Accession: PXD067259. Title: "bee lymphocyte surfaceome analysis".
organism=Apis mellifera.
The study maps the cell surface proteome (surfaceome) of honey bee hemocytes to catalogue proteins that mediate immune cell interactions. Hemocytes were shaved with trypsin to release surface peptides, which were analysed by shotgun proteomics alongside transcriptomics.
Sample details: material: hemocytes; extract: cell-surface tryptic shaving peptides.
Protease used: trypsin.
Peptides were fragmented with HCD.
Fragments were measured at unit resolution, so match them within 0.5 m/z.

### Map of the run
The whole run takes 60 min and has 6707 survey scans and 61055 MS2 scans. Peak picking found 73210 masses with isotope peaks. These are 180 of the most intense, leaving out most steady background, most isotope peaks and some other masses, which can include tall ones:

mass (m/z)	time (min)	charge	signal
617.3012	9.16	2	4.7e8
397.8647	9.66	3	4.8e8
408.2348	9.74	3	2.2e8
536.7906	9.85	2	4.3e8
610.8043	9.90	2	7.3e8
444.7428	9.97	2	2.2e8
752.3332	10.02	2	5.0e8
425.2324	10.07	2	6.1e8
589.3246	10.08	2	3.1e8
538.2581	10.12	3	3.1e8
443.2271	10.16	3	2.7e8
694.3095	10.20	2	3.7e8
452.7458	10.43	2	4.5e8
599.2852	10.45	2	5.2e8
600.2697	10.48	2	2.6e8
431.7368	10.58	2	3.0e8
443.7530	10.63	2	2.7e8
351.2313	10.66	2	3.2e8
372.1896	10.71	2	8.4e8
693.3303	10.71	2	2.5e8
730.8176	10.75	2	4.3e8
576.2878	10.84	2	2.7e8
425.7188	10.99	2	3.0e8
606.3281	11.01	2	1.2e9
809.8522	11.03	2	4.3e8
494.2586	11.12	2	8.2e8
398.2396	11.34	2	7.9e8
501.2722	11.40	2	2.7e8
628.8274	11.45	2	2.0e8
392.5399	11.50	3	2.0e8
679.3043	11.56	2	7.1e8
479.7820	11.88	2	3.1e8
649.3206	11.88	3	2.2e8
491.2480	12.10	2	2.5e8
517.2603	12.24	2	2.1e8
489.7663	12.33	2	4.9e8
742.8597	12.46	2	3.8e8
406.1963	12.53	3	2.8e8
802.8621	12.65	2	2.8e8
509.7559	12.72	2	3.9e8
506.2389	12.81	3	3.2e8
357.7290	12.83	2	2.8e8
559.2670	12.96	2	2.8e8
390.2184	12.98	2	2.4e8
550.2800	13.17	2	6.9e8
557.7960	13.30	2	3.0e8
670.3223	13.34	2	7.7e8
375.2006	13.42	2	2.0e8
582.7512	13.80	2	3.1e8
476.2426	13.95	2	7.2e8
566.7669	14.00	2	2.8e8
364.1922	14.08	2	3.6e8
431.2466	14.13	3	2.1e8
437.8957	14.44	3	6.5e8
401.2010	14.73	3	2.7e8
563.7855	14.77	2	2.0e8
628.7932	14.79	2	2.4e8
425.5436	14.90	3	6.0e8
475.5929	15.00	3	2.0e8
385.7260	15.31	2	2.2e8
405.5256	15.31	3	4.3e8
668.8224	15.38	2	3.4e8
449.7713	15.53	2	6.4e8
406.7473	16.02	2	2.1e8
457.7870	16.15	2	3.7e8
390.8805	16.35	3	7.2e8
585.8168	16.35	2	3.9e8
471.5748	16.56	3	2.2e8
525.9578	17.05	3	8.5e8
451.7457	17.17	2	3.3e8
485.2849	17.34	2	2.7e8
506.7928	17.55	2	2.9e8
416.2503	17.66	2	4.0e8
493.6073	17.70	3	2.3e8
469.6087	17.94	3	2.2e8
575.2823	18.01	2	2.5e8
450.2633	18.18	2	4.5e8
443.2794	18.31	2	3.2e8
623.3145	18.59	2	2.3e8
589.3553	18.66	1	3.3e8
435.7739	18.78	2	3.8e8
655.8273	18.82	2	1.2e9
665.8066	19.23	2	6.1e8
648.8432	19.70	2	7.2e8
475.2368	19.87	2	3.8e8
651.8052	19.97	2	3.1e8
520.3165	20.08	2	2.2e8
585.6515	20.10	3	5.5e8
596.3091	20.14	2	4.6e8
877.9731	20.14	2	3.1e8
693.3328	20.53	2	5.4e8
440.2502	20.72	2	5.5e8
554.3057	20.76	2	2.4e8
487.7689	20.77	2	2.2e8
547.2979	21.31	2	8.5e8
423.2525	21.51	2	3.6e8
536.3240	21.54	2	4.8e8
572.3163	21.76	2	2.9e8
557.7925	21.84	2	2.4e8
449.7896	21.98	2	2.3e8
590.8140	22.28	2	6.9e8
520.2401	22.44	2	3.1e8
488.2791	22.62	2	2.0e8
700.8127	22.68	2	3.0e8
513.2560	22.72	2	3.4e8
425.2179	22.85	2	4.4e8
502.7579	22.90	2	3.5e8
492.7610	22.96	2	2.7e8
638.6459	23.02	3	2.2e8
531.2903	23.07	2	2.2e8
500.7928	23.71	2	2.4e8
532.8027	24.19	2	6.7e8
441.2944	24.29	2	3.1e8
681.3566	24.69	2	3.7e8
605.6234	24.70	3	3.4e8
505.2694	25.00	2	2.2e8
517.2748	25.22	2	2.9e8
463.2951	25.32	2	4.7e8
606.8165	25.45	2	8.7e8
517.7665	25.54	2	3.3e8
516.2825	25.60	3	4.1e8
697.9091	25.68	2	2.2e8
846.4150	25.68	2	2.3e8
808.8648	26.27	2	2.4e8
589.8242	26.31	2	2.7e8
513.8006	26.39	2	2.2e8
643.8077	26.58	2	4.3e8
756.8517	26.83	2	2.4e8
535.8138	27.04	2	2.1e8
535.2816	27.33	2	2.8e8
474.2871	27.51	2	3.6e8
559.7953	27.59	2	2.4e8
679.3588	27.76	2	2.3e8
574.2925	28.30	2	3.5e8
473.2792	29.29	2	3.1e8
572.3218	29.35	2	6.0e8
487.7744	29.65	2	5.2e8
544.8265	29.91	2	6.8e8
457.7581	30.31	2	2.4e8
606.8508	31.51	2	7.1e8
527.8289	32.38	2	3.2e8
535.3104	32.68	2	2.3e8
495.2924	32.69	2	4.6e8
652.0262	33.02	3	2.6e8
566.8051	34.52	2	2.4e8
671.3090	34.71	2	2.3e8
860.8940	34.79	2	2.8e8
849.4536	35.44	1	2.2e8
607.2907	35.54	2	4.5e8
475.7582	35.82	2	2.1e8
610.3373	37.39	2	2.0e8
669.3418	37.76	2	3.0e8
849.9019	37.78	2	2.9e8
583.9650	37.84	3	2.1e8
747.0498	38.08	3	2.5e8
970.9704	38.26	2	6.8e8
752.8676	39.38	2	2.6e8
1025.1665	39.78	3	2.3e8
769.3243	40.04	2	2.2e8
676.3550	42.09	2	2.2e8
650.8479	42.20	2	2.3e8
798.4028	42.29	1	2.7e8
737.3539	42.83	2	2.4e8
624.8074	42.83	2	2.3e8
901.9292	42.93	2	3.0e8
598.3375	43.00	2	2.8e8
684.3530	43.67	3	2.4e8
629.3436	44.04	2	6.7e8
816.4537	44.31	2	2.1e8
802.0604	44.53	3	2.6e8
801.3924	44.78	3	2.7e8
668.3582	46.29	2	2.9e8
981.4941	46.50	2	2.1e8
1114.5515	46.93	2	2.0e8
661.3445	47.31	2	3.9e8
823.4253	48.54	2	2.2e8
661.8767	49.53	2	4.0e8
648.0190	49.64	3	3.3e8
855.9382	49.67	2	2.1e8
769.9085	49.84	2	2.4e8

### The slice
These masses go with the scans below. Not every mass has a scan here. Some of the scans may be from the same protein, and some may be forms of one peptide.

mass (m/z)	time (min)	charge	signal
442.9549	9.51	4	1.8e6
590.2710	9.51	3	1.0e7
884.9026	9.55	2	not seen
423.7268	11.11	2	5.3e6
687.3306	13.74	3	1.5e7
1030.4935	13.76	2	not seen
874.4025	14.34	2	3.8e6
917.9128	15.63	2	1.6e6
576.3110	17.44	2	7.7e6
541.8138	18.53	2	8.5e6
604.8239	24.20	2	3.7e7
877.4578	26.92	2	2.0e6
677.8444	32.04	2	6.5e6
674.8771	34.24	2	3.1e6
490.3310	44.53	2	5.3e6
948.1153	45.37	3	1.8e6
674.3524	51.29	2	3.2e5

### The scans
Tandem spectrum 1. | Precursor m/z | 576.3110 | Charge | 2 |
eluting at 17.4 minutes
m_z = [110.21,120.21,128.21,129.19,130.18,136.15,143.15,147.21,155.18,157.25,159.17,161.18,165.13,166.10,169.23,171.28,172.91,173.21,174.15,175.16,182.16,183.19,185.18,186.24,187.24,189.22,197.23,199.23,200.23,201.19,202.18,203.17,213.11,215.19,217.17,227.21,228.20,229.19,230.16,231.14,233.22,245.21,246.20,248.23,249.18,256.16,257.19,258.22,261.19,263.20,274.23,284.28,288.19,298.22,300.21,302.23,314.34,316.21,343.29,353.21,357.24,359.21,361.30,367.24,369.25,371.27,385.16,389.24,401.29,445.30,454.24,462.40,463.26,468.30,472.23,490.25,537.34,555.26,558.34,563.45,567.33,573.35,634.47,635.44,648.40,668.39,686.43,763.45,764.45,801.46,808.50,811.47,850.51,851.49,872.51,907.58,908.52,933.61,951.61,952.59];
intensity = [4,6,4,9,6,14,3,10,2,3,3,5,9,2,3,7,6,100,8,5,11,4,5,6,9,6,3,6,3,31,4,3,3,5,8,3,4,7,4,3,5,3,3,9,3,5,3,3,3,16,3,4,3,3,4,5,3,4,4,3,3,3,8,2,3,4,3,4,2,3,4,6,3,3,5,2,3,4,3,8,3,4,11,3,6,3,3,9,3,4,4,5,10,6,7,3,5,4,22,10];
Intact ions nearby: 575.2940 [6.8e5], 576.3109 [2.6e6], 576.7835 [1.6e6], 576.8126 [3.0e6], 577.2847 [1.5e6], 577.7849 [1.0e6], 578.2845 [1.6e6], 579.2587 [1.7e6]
Assigned peaks:
- 129.19: y1-H2O
- 147.21: y1
- 173.21: a2
- 201.19: b2
- 248.23: y2
- 274.23: a3
- 284.28: b3-H2O
- 302.23: b3
- 343.29: y3-H2O
- 361.30: y3
- 371.27: b4-H2O
- 389.24: b4
- 445.30: y4-NH3
- 462.40: y4
- 463.26: y4 13C
- 563.45: y5
- 634.47: y6
- 635.44: y6 13C
- 763.45: y7
- 764.45: y7 13C
- 850.51: y8
- 851.49: y8 13C
- 951.61: y9
- 952.59: y9 13C
Rank 1: SITSEATTLTK
Match probability: 99%
Protein: RNA cytidine acetyltransferase (LOC724656, A0A7M7L5H0)

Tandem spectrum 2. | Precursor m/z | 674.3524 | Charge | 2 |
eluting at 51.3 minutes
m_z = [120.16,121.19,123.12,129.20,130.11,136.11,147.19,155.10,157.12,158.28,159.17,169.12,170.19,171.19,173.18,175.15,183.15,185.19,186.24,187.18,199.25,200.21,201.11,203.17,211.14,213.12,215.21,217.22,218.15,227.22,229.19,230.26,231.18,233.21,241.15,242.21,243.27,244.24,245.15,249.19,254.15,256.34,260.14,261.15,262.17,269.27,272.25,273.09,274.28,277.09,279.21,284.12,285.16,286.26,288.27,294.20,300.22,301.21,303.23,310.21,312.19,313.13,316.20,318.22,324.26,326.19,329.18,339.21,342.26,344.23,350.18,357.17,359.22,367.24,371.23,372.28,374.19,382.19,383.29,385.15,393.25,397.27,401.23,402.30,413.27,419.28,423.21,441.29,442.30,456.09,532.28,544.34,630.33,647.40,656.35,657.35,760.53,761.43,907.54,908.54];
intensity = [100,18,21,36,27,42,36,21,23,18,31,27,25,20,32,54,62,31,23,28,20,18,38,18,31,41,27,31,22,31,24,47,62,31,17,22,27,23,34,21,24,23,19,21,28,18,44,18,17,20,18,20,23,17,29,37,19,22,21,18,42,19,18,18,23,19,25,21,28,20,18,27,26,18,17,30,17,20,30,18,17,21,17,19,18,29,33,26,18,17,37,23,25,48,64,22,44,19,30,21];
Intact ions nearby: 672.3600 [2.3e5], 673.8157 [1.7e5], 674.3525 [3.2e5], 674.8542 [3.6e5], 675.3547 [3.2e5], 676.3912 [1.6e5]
Assigned peaks:
- 120.16: Imm-F
- 157.12: y1-H2O
- 175.15: y1
- 183.15: a2
- 211.14: b2
- 284.12: a3
- 288.27: y2
- 294.20: b3-H2O
- 312.19: b3
- 324.26: y5++
- 401.23: y3-H2O
- 402.30: y3-NH3
- 413.27: a4
- 419.28: y3
- 423.21: b4-H2O
- 441.29: b4
- 532.28: y4
- 630.33: y5-NH3
- 647.40: y5
- 760.53: y6
- 761.43: y6 13C
- 907.54: y7
- 908.54: y7 13C
Rank 1: [Gln->pyro-Glu]-QVTEFLDLMLR
Match probability: 99%
Protein: Translocation protein SEC62 (410916, A0A7M7GX04)

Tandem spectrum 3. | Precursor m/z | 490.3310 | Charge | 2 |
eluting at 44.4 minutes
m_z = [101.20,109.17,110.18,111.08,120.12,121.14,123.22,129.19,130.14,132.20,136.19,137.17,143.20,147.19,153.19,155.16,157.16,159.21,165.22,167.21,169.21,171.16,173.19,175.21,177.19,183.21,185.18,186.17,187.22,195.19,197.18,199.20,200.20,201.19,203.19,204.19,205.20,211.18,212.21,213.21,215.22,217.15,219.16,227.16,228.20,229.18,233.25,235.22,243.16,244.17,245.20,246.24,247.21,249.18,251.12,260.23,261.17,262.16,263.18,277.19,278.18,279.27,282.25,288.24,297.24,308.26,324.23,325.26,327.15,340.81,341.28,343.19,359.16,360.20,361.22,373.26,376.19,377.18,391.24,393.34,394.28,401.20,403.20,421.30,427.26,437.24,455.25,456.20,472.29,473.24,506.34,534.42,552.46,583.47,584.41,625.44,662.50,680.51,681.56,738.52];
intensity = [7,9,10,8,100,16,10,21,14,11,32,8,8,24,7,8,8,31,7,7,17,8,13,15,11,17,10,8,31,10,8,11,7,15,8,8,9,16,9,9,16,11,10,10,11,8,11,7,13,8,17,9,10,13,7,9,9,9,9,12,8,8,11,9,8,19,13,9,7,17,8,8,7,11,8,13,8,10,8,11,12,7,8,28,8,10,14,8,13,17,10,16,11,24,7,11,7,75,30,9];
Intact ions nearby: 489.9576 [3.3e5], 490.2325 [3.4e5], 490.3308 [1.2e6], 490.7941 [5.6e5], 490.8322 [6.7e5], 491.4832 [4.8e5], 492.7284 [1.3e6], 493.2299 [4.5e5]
Assigned peaks:
- 129.19: y1-H2O
- 147.19: y1
- 159.21: a2
- 169.21: b2-H2O
- 187.22: b2
- 260.23: y2
- 282.25: b3-H2O
- 373.26: y3
- 583.47: y5
- 584.41: y5 13C
- 662.50: y6-H2O
- 680.51: y6
- 681.56: y6 13C
Rank 1: VSLPPLLLK
Match probability: 99%
Protein: RNA cytidine acetyltransferase (LOC724656, A0A7M7L5H0)

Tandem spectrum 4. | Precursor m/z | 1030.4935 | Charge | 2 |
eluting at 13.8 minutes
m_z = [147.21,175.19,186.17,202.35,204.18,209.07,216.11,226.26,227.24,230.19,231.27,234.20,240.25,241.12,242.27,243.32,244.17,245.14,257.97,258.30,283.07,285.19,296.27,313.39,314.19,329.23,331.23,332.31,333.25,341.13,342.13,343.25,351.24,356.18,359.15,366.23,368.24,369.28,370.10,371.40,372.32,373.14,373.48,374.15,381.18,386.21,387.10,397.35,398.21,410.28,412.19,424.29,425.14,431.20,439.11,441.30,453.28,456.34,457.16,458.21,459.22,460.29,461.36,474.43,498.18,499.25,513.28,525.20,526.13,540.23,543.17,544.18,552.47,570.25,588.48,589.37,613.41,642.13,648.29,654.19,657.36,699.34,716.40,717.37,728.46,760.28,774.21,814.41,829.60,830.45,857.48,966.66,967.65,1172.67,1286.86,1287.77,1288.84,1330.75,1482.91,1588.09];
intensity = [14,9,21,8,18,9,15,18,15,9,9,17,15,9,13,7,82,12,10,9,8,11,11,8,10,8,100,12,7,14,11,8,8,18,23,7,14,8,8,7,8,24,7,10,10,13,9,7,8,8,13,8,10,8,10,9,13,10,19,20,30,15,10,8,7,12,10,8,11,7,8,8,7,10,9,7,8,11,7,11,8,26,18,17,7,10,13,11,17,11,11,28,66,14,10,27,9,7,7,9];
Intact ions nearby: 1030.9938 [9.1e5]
Assigned peaks:
- 147.21: y1
- 216.11: a2
- 234.20: y2
- 244.17: b2
- 314.19: y3-NH3
- 331.23: y3
- 356.18: b3-NH3
- 373.14: b3
- 441.30: y4-H2O
- 457.16: b4-NH3
- 459.22: y4
- 543.17: b5-H2O
- 588.48: y5
- 657.36: b6-H2O
- 716.40: y6
- 774.21: b7
- 829.60: y7
- 830.45: y7 13C
- 1482.91: y13-NH3
Rank 1: DQETSNVDNEVIQEKPSK
Match probability: 99%
Protein: Translocation protein SEC62 (410916, A0A7M7GX04)

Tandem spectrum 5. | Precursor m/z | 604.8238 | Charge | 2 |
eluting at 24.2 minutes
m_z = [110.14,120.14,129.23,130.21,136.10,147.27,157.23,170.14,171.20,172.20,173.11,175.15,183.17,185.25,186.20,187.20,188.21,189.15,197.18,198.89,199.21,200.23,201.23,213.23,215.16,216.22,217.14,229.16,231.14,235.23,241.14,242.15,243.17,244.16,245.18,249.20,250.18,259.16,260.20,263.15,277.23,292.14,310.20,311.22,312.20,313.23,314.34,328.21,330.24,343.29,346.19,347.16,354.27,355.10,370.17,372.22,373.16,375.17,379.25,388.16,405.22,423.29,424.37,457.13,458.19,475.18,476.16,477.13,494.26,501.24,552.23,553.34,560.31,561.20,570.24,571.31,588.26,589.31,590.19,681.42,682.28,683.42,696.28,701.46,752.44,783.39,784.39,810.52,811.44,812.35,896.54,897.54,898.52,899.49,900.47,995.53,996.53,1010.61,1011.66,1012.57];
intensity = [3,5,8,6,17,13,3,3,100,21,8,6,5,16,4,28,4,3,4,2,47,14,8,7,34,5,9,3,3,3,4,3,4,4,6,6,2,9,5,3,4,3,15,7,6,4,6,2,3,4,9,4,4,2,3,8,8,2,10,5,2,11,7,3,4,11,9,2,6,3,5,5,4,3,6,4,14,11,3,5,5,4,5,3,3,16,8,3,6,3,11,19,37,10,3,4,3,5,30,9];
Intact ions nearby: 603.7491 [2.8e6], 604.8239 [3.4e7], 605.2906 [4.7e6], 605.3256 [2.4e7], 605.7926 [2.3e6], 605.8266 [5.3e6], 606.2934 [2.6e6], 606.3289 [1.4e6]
Assigned peaks:
- 136.10: Imm-Y
- 147.27: y1
- 171.20: a2
- 199.21: b2
- 310.20: y2
- 423.29: y3
- 681.42: y5
- 810.52: y6
- 897.54: y7
- 1010.61: y8
Rank 1: VVISEEELYK
Match probability: 99%
Protein: Translocation protein SEC62 (410916, A0A7M7GX04)

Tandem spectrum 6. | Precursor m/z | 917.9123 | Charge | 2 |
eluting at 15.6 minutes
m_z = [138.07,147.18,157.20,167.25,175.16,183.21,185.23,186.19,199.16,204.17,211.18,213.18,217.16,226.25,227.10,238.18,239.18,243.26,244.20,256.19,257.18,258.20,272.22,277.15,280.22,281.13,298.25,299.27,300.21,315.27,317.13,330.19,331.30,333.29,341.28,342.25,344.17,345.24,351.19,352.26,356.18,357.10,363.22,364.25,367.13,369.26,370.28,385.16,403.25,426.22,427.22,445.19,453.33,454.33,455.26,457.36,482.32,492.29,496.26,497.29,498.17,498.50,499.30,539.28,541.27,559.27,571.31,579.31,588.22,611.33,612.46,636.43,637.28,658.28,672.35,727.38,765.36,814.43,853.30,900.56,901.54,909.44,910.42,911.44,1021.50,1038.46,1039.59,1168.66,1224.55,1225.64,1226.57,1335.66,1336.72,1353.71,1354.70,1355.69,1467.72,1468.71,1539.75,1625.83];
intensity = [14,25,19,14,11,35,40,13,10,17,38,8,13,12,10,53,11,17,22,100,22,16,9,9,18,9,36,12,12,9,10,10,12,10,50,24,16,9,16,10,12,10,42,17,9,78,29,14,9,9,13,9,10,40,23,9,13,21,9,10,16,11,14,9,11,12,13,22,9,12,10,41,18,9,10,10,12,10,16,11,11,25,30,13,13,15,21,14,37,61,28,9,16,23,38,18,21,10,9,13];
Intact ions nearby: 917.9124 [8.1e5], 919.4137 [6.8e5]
Assigned peaks:
- 147.18: y1
- 183.21: a2
- 211.18: b2
- 280.22: b3-H2O
- 298.25: b3
- 341.28: a4
- 351.19: b4-H2O
- 363.22: y3
- 369.26: b4
- 454.33: a5
- 482.32: b5
- 492.29: y4
- 579.31: y5
- 611.33: b6
- 636.43: y6
- 637.28: y6 13C
- 765.36: y7
- 909.44: y9
- 1021.50: y10-NH3
- 1038.46: y10
- 1224.55: y12
- 1353.71: y13
Rank 1: LPSALEGEEGSEGSESEK
Match probability: 99%
Protein: Translocation protein SEC62 (410916, A0A7M7GX04)

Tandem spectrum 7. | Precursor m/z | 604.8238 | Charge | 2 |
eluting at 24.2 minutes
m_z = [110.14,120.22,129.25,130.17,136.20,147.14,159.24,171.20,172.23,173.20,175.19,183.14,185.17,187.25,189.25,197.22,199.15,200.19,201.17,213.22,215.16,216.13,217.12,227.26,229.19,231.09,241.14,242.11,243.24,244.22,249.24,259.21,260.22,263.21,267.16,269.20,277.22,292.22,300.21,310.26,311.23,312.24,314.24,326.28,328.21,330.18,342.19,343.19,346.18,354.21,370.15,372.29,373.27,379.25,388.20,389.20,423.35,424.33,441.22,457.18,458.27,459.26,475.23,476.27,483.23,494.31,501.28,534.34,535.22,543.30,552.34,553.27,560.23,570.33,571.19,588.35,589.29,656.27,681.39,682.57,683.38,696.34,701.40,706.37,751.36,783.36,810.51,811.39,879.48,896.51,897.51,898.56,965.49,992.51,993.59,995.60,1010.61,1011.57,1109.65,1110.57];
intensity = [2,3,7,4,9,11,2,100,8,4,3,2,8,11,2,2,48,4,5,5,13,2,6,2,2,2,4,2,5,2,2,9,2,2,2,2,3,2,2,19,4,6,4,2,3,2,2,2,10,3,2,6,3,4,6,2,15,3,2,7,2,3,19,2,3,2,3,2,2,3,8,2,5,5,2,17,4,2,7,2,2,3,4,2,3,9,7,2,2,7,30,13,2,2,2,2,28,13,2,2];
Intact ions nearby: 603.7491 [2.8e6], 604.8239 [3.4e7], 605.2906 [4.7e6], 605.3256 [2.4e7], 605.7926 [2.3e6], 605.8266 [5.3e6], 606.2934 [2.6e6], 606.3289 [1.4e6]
The same precursor as scan 5 and at about the same time. Recurring here: scan 5's b2, y1, y2, y3, y5, y6, y7 and y8.
Assigned peaks:
- 129.25: y1-H2O
- 136.20: Imm-Y
- 147.14: y1
- 171.20: a2
- 199.15: b2
- 292.22: y2-H2O
- 310.26: y2
- 312.24: b3
- 423.35: y3
- 424.33: y3 13C
- 552.34: y4
- 553.27: y4 13C
- 681.39: y5
- 682.57: y5 13C
- 810.51: y6
- 811.39: y6 13C
- 897.51: y7
- 898.56: y7 13C
- 1010.61: y8
- 1011.57: y8 13C
- 1109.65: y9
- 1110.57: y9 13C
Rank 1: VVISEEELYK
Match probability: 99%
Protein: Translocation protein SEC62 (410916, A0A7M7GX04)

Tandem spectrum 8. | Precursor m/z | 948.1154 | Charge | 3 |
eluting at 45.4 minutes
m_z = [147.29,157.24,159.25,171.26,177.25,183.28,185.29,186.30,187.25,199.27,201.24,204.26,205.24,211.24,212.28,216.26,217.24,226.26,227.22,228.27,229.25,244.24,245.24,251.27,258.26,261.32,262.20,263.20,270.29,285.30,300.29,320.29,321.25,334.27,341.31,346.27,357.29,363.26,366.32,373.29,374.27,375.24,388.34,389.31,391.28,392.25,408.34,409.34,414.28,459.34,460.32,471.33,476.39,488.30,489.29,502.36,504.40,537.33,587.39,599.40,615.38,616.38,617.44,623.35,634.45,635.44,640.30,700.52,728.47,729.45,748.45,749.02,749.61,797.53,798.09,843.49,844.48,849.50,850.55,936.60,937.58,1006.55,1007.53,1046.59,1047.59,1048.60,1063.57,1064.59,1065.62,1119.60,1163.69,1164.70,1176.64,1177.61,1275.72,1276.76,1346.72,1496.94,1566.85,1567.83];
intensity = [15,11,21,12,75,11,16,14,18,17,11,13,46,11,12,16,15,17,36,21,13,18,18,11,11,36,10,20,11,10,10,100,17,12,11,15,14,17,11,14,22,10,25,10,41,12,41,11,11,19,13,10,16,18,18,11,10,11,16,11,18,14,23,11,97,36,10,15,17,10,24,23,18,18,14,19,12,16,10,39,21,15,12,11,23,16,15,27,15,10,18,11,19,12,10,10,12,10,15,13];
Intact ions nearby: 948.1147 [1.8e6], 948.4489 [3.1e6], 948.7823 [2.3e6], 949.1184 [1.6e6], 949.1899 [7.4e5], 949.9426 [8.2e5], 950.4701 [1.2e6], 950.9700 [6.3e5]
Assigned peaks:
- 147.29: y1
- 177.25: a2
- 205.24: b2
- 244.24: y2-NH3
- 261.32: y2
- 320.29: b3
- 373.29: b4-H2O
- 391.28: b4
- 392.25: b4 13C
- 408.34: y3
- 409.34: y3 13C
- 476.39: a5
- 504.40: b5
- 537.33: y4
- 617.44: y5-NH3
- 634.45: y5
- 635.44: y5 13C
- 748.45: y6
- 749.02: y13++
- 849.50: y7
- 850.55: y7 13C
- 936.60: y8
- 937.58: y8 13C
- 1046.59: y9-H2O
- 1047.59: y9-NH3
- 1048.60: y9-NH3 13C
- 1064.59: y9
- 1065.62: y9 13C
- 1163.69: y10
- 1164.70: y10 13C
- 1276.76: y11
- 1346.72: b12
- 1496.94: y13
- 1566.85: b14
- 1567.83: b14 13C
Rank 1: GFDALGYQEHLDYGLVQSTNPEFNK
Match probability: 99%
Protein: RNA cytidine acetyltransferase (LOC724656, A0A7M7L5H0)

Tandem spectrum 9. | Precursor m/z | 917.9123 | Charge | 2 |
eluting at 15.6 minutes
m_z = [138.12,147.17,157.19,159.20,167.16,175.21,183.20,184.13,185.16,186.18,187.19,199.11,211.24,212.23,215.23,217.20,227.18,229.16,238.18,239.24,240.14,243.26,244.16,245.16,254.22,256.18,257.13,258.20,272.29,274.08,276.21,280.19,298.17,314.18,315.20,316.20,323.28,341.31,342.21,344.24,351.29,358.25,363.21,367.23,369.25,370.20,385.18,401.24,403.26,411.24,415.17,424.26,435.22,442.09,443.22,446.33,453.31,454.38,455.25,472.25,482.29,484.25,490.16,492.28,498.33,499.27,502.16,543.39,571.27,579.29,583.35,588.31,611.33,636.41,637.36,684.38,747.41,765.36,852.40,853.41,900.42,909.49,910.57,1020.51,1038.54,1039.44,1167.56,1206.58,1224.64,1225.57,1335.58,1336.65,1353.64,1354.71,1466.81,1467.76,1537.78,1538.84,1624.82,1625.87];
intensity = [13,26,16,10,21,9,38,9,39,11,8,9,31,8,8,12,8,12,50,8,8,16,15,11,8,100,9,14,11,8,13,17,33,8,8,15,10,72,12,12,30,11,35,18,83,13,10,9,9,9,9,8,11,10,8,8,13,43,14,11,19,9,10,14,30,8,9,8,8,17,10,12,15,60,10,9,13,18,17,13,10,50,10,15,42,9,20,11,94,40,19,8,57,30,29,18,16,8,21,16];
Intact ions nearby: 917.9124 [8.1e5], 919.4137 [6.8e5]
Same precursor as scan 6 and at about the same time. The peaks in common include scan 6's y4, y5, y6, y7, y9, y10, y12 and y13.
Assigned peaks:
- 147.17: y1
- 183.20: a2
- 211.24: b2
- 258.20: y2-H2O
- 276.21: y2
- 280.19: b3-H2O
- 298.17: b3
- 341.31: a4
- 351.29: b4-H2O
- 363.21: y3
- 369.25: b4
- 370.20: b4 13C
- 454.38: a5
- 482.29: b5
- 492.28: y4
- 579.29: y5
- 583.35: a6
- 611.33: b6
- 636.41: y6
- 637.36: y6 13C
- 747.41: y7-H2O
- 765.36: y7
- 852.40: y8
- 909.49: y9
- 910.57: y9 13C
- 1020.51: y10-H2O
- 1038.54: y10
- 1039.44: y10 13C
- 1167.56: y11
- 1206.58: y12-H2O
- 1224.64: y12
- 1225.57: y12 13C
- 1335.58: y13-H2O
- 1353.64: y13
- 1354.71: y13 13C
- 1466.81: y14
- 1467.76: y14 13C
- 1537.78: y15
- 1538.84: y15 13C
- 1624.82: y16
- 1625.87: y16 13C
Rank 1: LPSALEGEEGSEGSESEK
Match probability: 99%
Protein: Translocation protein SEC62 (410916, A0A7M7GX04)

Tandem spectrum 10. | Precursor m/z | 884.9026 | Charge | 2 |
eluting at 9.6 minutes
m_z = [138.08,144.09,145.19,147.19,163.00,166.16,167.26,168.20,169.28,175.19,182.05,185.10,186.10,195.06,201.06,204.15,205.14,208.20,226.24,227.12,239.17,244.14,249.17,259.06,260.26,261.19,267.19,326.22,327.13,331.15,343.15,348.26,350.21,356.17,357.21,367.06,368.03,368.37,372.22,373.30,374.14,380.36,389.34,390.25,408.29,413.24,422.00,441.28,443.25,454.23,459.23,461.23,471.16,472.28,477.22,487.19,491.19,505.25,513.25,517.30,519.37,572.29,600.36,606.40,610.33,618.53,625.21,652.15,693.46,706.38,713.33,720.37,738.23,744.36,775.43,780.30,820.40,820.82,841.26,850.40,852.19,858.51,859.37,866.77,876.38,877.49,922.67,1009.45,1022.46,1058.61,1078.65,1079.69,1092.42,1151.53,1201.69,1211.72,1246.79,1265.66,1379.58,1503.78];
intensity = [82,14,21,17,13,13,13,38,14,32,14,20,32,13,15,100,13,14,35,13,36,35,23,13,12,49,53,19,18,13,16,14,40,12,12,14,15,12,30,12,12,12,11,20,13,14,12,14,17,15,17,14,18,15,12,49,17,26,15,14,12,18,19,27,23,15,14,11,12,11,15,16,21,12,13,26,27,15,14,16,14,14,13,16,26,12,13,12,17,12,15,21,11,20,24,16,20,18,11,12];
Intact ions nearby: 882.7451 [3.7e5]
Assigned peaks:
- 147.19: y1
- 239.17: a2
- 244.14: y2-NH3
- 249.17: b2-H2O
- 261.19: y2
- 267.19: b2
- 350.21: b3-H2O
- 372.22: y3-H2O
- 390.25: y3
- 477.22: a4
- 487.19: b4-H2O
- 505.25: b4
- 519.37: y4
- 600.36: b5-H2O
- 606.40: y5
- 693.46: y6
- 780.30: y7
- 820.40: y14++
- 1022.46: y9
- 1058.61: b9-H2O
- 1151.53: y10
- 1379.58: b12
Rank 1: EHTHIEEISSSEENK
Match probability: 99%
Protein: Translocation protein SEC62 (410916, A0A7M7GX04)

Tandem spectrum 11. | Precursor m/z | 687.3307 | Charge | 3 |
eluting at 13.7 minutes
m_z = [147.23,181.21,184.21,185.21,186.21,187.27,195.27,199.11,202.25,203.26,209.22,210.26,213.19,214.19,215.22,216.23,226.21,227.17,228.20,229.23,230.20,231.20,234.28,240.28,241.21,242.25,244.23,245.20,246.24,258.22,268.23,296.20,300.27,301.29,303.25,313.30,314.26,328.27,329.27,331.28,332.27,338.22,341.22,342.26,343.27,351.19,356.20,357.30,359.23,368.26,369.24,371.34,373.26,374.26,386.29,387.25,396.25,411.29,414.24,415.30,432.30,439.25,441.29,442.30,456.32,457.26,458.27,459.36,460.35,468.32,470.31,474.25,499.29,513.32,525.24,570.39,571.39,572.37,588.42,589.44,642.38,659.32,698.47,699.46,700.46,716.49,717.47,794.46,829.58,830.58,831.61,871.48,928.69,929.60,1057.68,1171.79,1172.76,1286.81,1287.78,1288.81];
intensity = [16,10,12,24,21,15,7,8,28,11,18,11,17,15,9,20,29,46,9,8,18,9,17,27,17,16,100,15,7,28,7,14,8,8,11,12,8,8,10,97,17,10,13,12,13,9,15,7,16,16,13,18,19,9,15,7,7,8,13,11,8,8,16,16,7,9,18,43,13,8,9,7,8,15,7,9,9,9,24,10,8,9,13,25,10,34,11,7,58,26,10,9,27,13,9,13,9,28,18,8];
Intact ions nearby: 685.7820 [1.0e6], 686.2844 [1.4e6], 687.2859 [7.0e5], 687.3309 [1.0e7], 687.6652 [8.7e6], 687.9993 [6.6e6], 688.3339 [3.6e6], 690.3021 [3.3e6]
Same neutral mass as scan 4, in a different charge state and at about the same time. The peaks in common include scan 4's b3, y1, y2, y3, y4, y5, y6 and y7.
Assigned peaks:
- 147.23: y1
- 216.23: a2 or y2-H2O
- 226.21: b2-H2O
- 227.17: b2-NH3
- 230.20: y4++
- 234.28: y2
- 244.23: b2
- 313.30: y3-H2O
- 331.28: y3
- 356.20: b3-NH3
- 373.26: b3
- 456.32: b4-H2O
- 457.26: b4-NH3
- 459.36: y4
- 460.35: y4 13C
- 474.25: b4
- 570.39: y5-H2O
- 571.39: y5-NH3
- 588.42: y5
- 589.44: y5 13C
- 698.47: y6-H2O
- 699.46: y6-NH3
- 700.46: y6-NH3 13C
- 716.49: y6
- 717.47: y6 13C
- 829.58: y7
- 830.58: y7 13C
- 871.48: b8-H2O
- 928.69: y8
- 929.60: y8 13C
- 1057.68: y9
- 1171.79: y10
- 1172.76: y10 13C
- 1286.81: y11
- 1287.78: y11 13C
Rank 1: DQETSNVDNEVIQEKPSK
Match probability: 99%
Protein: Translocation protein SEC62 (410916, A0A7M7GX04)

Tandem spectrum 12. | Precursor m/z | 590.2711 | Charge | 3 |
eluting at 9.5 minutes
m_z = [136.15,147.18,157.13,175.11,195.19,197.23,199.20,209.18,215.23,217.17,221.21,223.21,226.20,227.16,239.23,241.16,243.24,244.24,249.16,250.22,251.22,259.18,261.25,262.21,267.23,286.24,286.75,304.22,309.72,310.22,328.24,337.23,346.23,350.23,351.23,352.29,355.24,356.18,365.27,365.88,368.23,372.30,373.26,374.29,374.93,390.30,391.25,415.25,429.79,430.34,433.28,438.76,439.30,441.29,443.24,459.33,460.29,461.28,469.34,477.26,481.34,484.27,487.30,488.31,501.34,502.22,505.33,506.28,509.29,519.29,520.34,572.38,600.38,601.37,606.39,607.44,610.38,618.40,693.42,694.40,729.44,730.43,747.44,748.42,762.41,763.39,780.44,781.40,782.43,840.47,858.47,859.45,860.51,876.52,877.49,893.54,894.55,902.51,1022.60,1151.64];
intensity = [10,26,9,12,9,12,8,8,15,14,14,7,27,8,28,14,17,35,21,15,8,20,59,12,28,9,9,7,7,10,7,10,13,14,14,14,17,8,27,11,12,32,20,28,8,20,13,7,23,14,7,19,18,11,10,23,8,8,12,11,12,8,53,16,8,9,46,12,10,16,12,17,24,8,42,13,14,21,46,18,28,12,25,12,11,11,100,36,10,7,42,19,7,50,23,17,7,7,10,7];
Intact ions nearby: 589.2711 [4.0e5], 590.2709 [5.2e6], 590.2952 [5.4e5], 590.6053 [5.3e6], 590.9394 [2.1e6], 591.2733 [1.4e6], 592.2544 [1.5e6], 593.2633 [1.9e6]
Same neutral mass as scan 10, at another charge and at about the same time. The peaks in common include scan 10's y2, y3, y4, y5, y6, y7, y9 and y10.
Assigned peaks:
- 147.18: y1
- 239.23: a2
- 243.24: y2-H2O
- 244.24: y2-NH3 or b4-H2O++
- 249.16: b2-H2O
- 261.25: y2
- 267.23: b2
- 309.72: b5++
- 350.23: b3-H2O
- 368.23: b3
- 372.30: y3-H2O
- 374.29: b6++
- 390.30: y3
- 487.30: b4-H2O
- 488.31: b4-H2O 13C
- 501.34: y4-H2O
- 505.33: b4
- 506.28: b4 13C
- 519.29: y4
- 600.38: b5-H2O
- 601.37: b5-H2O 13C
- 606.39: y5
- 607.44: y5 13C
- 618.40: b5
- 693.42: y6
- 694.40: y6 13C
- 729.44: b6-H2O
- 730.43: b6-H2O 13C
- 747.44: b6
- 748.42: b6 13C
- 780.44: y7
- 781.40: y7 13C
- 858.47: b7-H2O
- 859.45: b7-H2O 13C
- 876.52: b7
- 877.49: b7 13C
- 893.54: y8
- 894.55: y8 13C
- 1022.60: y9
- 1151.64: y10
Rank 1: EHTHIEEISSSEENK
Match probability: 99%
Protein: Translocation protein SEC62 (410916, A0A7M7GX04)

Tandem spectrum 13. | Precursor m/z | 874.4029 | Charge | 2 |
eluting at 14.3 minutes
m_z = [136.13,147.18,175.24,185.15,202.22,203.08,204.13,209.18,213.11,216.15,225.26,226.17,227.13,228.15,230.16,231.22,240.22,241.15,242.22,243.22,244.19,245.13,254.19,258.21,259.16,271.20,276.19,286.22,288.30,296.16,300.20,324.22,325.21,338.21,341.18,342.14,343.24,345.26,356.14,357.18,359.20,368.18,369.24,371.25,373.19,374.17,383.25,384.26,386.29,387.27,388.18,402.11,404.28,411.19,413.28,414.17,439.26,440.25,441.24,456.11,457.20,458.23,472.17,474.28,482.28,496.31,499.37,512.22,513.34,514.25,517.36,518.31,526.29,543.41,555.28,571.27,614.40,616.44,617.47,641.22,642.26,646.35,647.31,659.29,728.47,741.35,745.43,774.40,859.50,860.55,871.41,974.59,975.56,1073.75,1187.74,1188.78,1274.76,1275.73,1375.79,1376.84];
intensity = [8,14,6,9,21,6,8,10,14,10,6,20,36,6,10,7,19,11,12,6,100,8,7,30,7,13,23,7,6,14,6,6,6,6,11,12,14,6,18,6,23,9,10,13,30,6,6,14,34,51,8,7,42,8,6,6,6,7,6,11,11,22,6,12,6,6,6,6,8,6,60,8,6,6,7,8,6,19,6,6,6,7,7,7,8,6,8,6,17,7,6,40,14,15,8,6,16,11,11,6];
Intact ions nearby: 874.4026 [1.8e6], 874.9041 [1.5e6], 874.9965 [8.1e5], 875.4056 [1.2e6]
Relative to scan 11, this peptide measures about 312.18 Da lighter. Shared peaks include scan 11's b2, b3, b4 and y1. Moved by the same mass: that scan's y5 to 276.19 (y2 here), y6 to 404.28 (y3 here), y7 to 517.36 (y4 here), y8 to 616.44 (y5 here), y9 to 745.43 (y6 here).
Assigned peaks:
- 147.18: y1
- 216.15: a2
- 226.17: b2-H2O
- 227.13: b2-NH3
- 244.19: b2
- 258.21: y2-H2O
- 276.19: y2
- 345.26: a3
- 356.14: b3-NH3
- 357.18: b3-NH3 13C
- 373.19: b3
- 374.17: b3 13C
- 386.29: y3-H2O
- 387.27: y3-NH3
- 388.18: y3-NH3 13C
- 404.28: y3
- 474.28: b4
- 499.37: y4-H2O
- 517.36: y4
- 518.31: y4 13C
- 543.41: b5-H2O
- 616.44: y5
- 617.47: y5 13C
- 728.47: y6-NH3
- 745.43: y6
- 774.40: b7
- 859.50: y7
- 860.55: y7 13C
- 871.41: b8-H2O
- 974.59: y8
- 975.56: y8 13C
- 1073.75: y9
- 1187.74: y10
- 1188.78: y10 13C
- 1274.76: y11
- 1275.73: y11 13C
- 1375.79: y12
- 1376.84: y12 13C
Rank 1: DQETSNVDNEVIQEK
Match probability: 99%
Protein: Translocation protein SEC62 (410916, A0A7M7GX04)

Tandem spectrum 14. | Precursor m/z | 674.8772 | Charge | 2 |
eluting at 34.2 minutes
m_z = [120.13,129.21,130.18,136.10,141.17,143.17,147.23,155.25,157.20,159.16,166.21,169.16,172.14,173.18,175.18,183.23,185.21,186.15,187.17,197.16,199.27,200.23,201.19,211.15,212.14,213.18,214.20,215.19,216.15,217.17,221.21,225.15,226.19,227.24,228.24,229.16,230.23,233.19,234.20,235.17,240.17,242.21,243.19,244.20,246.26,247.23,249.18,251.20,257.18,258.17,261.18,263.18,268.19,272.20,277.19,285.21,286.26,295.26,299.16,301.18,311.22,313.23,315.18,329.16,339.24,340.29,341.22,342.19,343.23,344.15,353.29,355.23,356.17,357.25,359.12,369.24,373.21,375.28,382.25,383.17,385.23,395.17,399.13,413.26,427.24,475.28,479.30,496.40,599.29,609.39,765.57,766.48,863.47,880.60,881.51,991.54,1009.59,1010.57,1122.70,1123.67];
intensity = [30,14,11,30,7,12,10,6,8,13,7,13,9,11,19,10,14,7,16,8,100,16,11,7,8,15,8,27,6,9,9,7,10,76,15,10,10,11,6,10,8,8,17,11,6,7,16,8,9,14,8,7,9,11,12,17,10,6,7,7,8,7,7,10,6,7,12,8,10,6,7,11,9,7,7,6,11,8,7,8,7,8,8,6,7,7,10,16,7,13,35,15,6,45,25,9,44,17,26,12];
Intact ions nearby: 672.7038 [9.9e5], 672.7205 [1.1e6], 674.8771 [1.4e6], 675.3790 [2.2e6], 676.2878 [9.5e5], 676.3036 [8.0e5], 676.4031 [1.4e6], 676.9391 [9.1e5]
Assigned peaks:
- 136.10: Imm-Y
- 157.20: y1-H2O
- 175.18: y1
- 199.27: a2
- 227.24: b2
- 340.29: b3
- 395.17: y3
- 479.30: y4-NH3
- 496.40: y4
- 609.39: y5
- 765.57: y7
- 766.48: y7 13C
- 863.47: y8-NH3
- 880.60: y8
- 881.51: y8 13C
- 991.54: y9-H2O
- 1009.59: y9
- 1010.57: y9 13C
- 1122.70: y10
- 1123.67: y10 13C
Rank 1: ILIEN[Deamidated]GVITGYR
Match probability: 98%
Protein: RNA cytidine acetyltransferase (LOC724656, A0A7M7L5H0)

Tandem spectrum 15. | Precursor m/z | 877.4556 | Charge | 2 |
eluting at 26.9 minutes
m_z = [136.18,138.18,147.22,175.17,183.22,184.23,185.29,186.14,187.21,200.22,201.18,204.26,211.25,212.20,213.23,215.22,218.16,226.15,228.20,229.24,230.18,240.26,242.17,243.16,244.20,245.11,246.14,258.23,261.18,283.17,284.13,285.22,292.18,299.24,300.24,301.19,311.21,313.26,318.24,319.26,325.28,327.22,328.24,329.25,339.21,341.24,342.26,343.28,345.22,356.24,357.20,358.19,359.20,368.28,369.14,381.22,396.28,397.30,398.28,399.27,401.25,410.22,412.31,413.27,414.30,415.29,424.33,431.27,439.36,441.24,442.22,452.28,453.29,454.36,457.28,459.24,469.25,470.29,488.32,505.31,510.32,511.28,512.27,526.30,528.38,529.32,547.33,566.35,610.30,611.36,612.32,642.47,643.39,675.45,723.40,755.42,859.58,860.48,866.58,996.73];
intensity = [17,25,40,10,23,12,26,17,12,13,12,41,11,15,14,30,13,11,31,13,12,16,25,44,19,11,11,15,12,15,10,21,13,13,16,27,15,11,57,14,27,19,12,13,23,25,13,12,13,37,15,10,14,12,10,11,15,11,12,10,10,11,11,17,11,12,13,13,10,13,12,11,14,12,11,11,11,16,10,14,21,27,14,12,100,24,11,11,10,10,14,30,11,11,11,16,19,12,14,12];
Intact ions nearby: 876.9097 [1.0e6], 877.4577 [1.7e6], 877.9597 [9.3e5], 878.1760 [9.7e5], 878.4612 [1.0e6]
Assigned peaks:
- 147.22: y1
- 204.26: y2
- 215.22: a2
- 243.16: b2
- 300.24: b3
- 301.19: y3-NH3
- 318.24: y3
- 396.28: b4-H2O
- 431.27: y4
- 510.32: b5-H2O
- 511.28: b5-NH3
- 528.38: y5 or b5
- 642.47: y6
- 643.39: y6 13C
- 866.58: y8-NH3
- 996.73: y9
Rank 1: IEGNNETIQLNPINGK
Match probability: 99%
Protein: RNA cytidine acetyltransferase (LOC724656, A0A7M7L5H0)

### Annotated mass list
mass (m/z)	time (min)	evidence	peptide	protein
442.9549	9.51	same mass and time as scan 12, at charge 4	EHTHIEEISSSEENK	Translocation protein SEC62 (A0A7M7GX04)
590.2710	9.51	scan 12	EHTHIEEISSSEENK	Translocation protein SEC62 (A0A7M7GX04)
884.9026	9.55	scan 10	EHTHIEEISSSEENK	Translocation protein SEC62 (A0A7M7GX04)
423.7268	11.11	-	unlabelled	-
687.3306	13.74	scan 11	DQETSNVDNEVIQEKPSK	Translocation protein SEC62 (A0A7M7GX04)
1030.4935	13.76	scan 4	DQETSNVDNEVIQEKPSK	Translocation protein SEC62 (A0A7M7GX04)
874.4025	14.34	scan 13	DQETSNVDNEVIQEK	Translocation protein SEC62 (A0A7M7GX04)
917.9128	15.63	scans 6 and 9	LPSALEGEEGSEGSESEK	Translocation protein SEC62 (A0A7M7GX04)
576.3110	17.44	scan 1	SITSEATTLTK	RNA cytidine acetyltransferase (A0A7M7L5H0)
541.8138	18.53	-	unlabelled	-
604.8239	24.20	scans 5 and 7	VVISEEELYK	Translocation protein SEC62 (A0A7M7GX04)
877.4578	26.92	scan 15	IEGNNETIQLNPINGK	RNA cytidine acetyltransferase (A0A7M7L5H0)
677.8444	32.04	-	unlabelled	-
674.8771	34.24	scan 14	ILIEN[Deamidated]GVITGYR	RNA cytidine acetyltransferase (A0A7M7L5H0)
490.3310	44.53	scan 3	VSLPPLLLK	RNA cytidine acetyltransferase (A0A7M7L5H0)
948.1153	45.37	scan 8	GFDALGYQEHLDYGLVQSTNPEFNK	RNA cytidine acetyltransferase (A0A7M7L5H0)
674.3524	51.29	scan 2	[Gln->pyro-Glu]-QVTEFLDLMLR	Translocation protein SEC62 (A0A7M7GX04)

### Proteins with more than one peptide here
- Scans 1, 3, 8, 14 and 15: 5 peptides of RNA cytidine acetyltransferase (LOC724656, A0A7M7L5H0). These scans cover residues 12-23, 325-349, 681-689, 788-798 and 909-924 of its 1010 residues.
- Scans 2, 4, 5, 6, 7, 9, 10, 11, 12 and 13: 6 peptides of Translocation protein SEC62 (410916, A0A7M7GX04). These scans cover residues 12-29, 83-93, 103-112 and 322-354 of its 364 residues.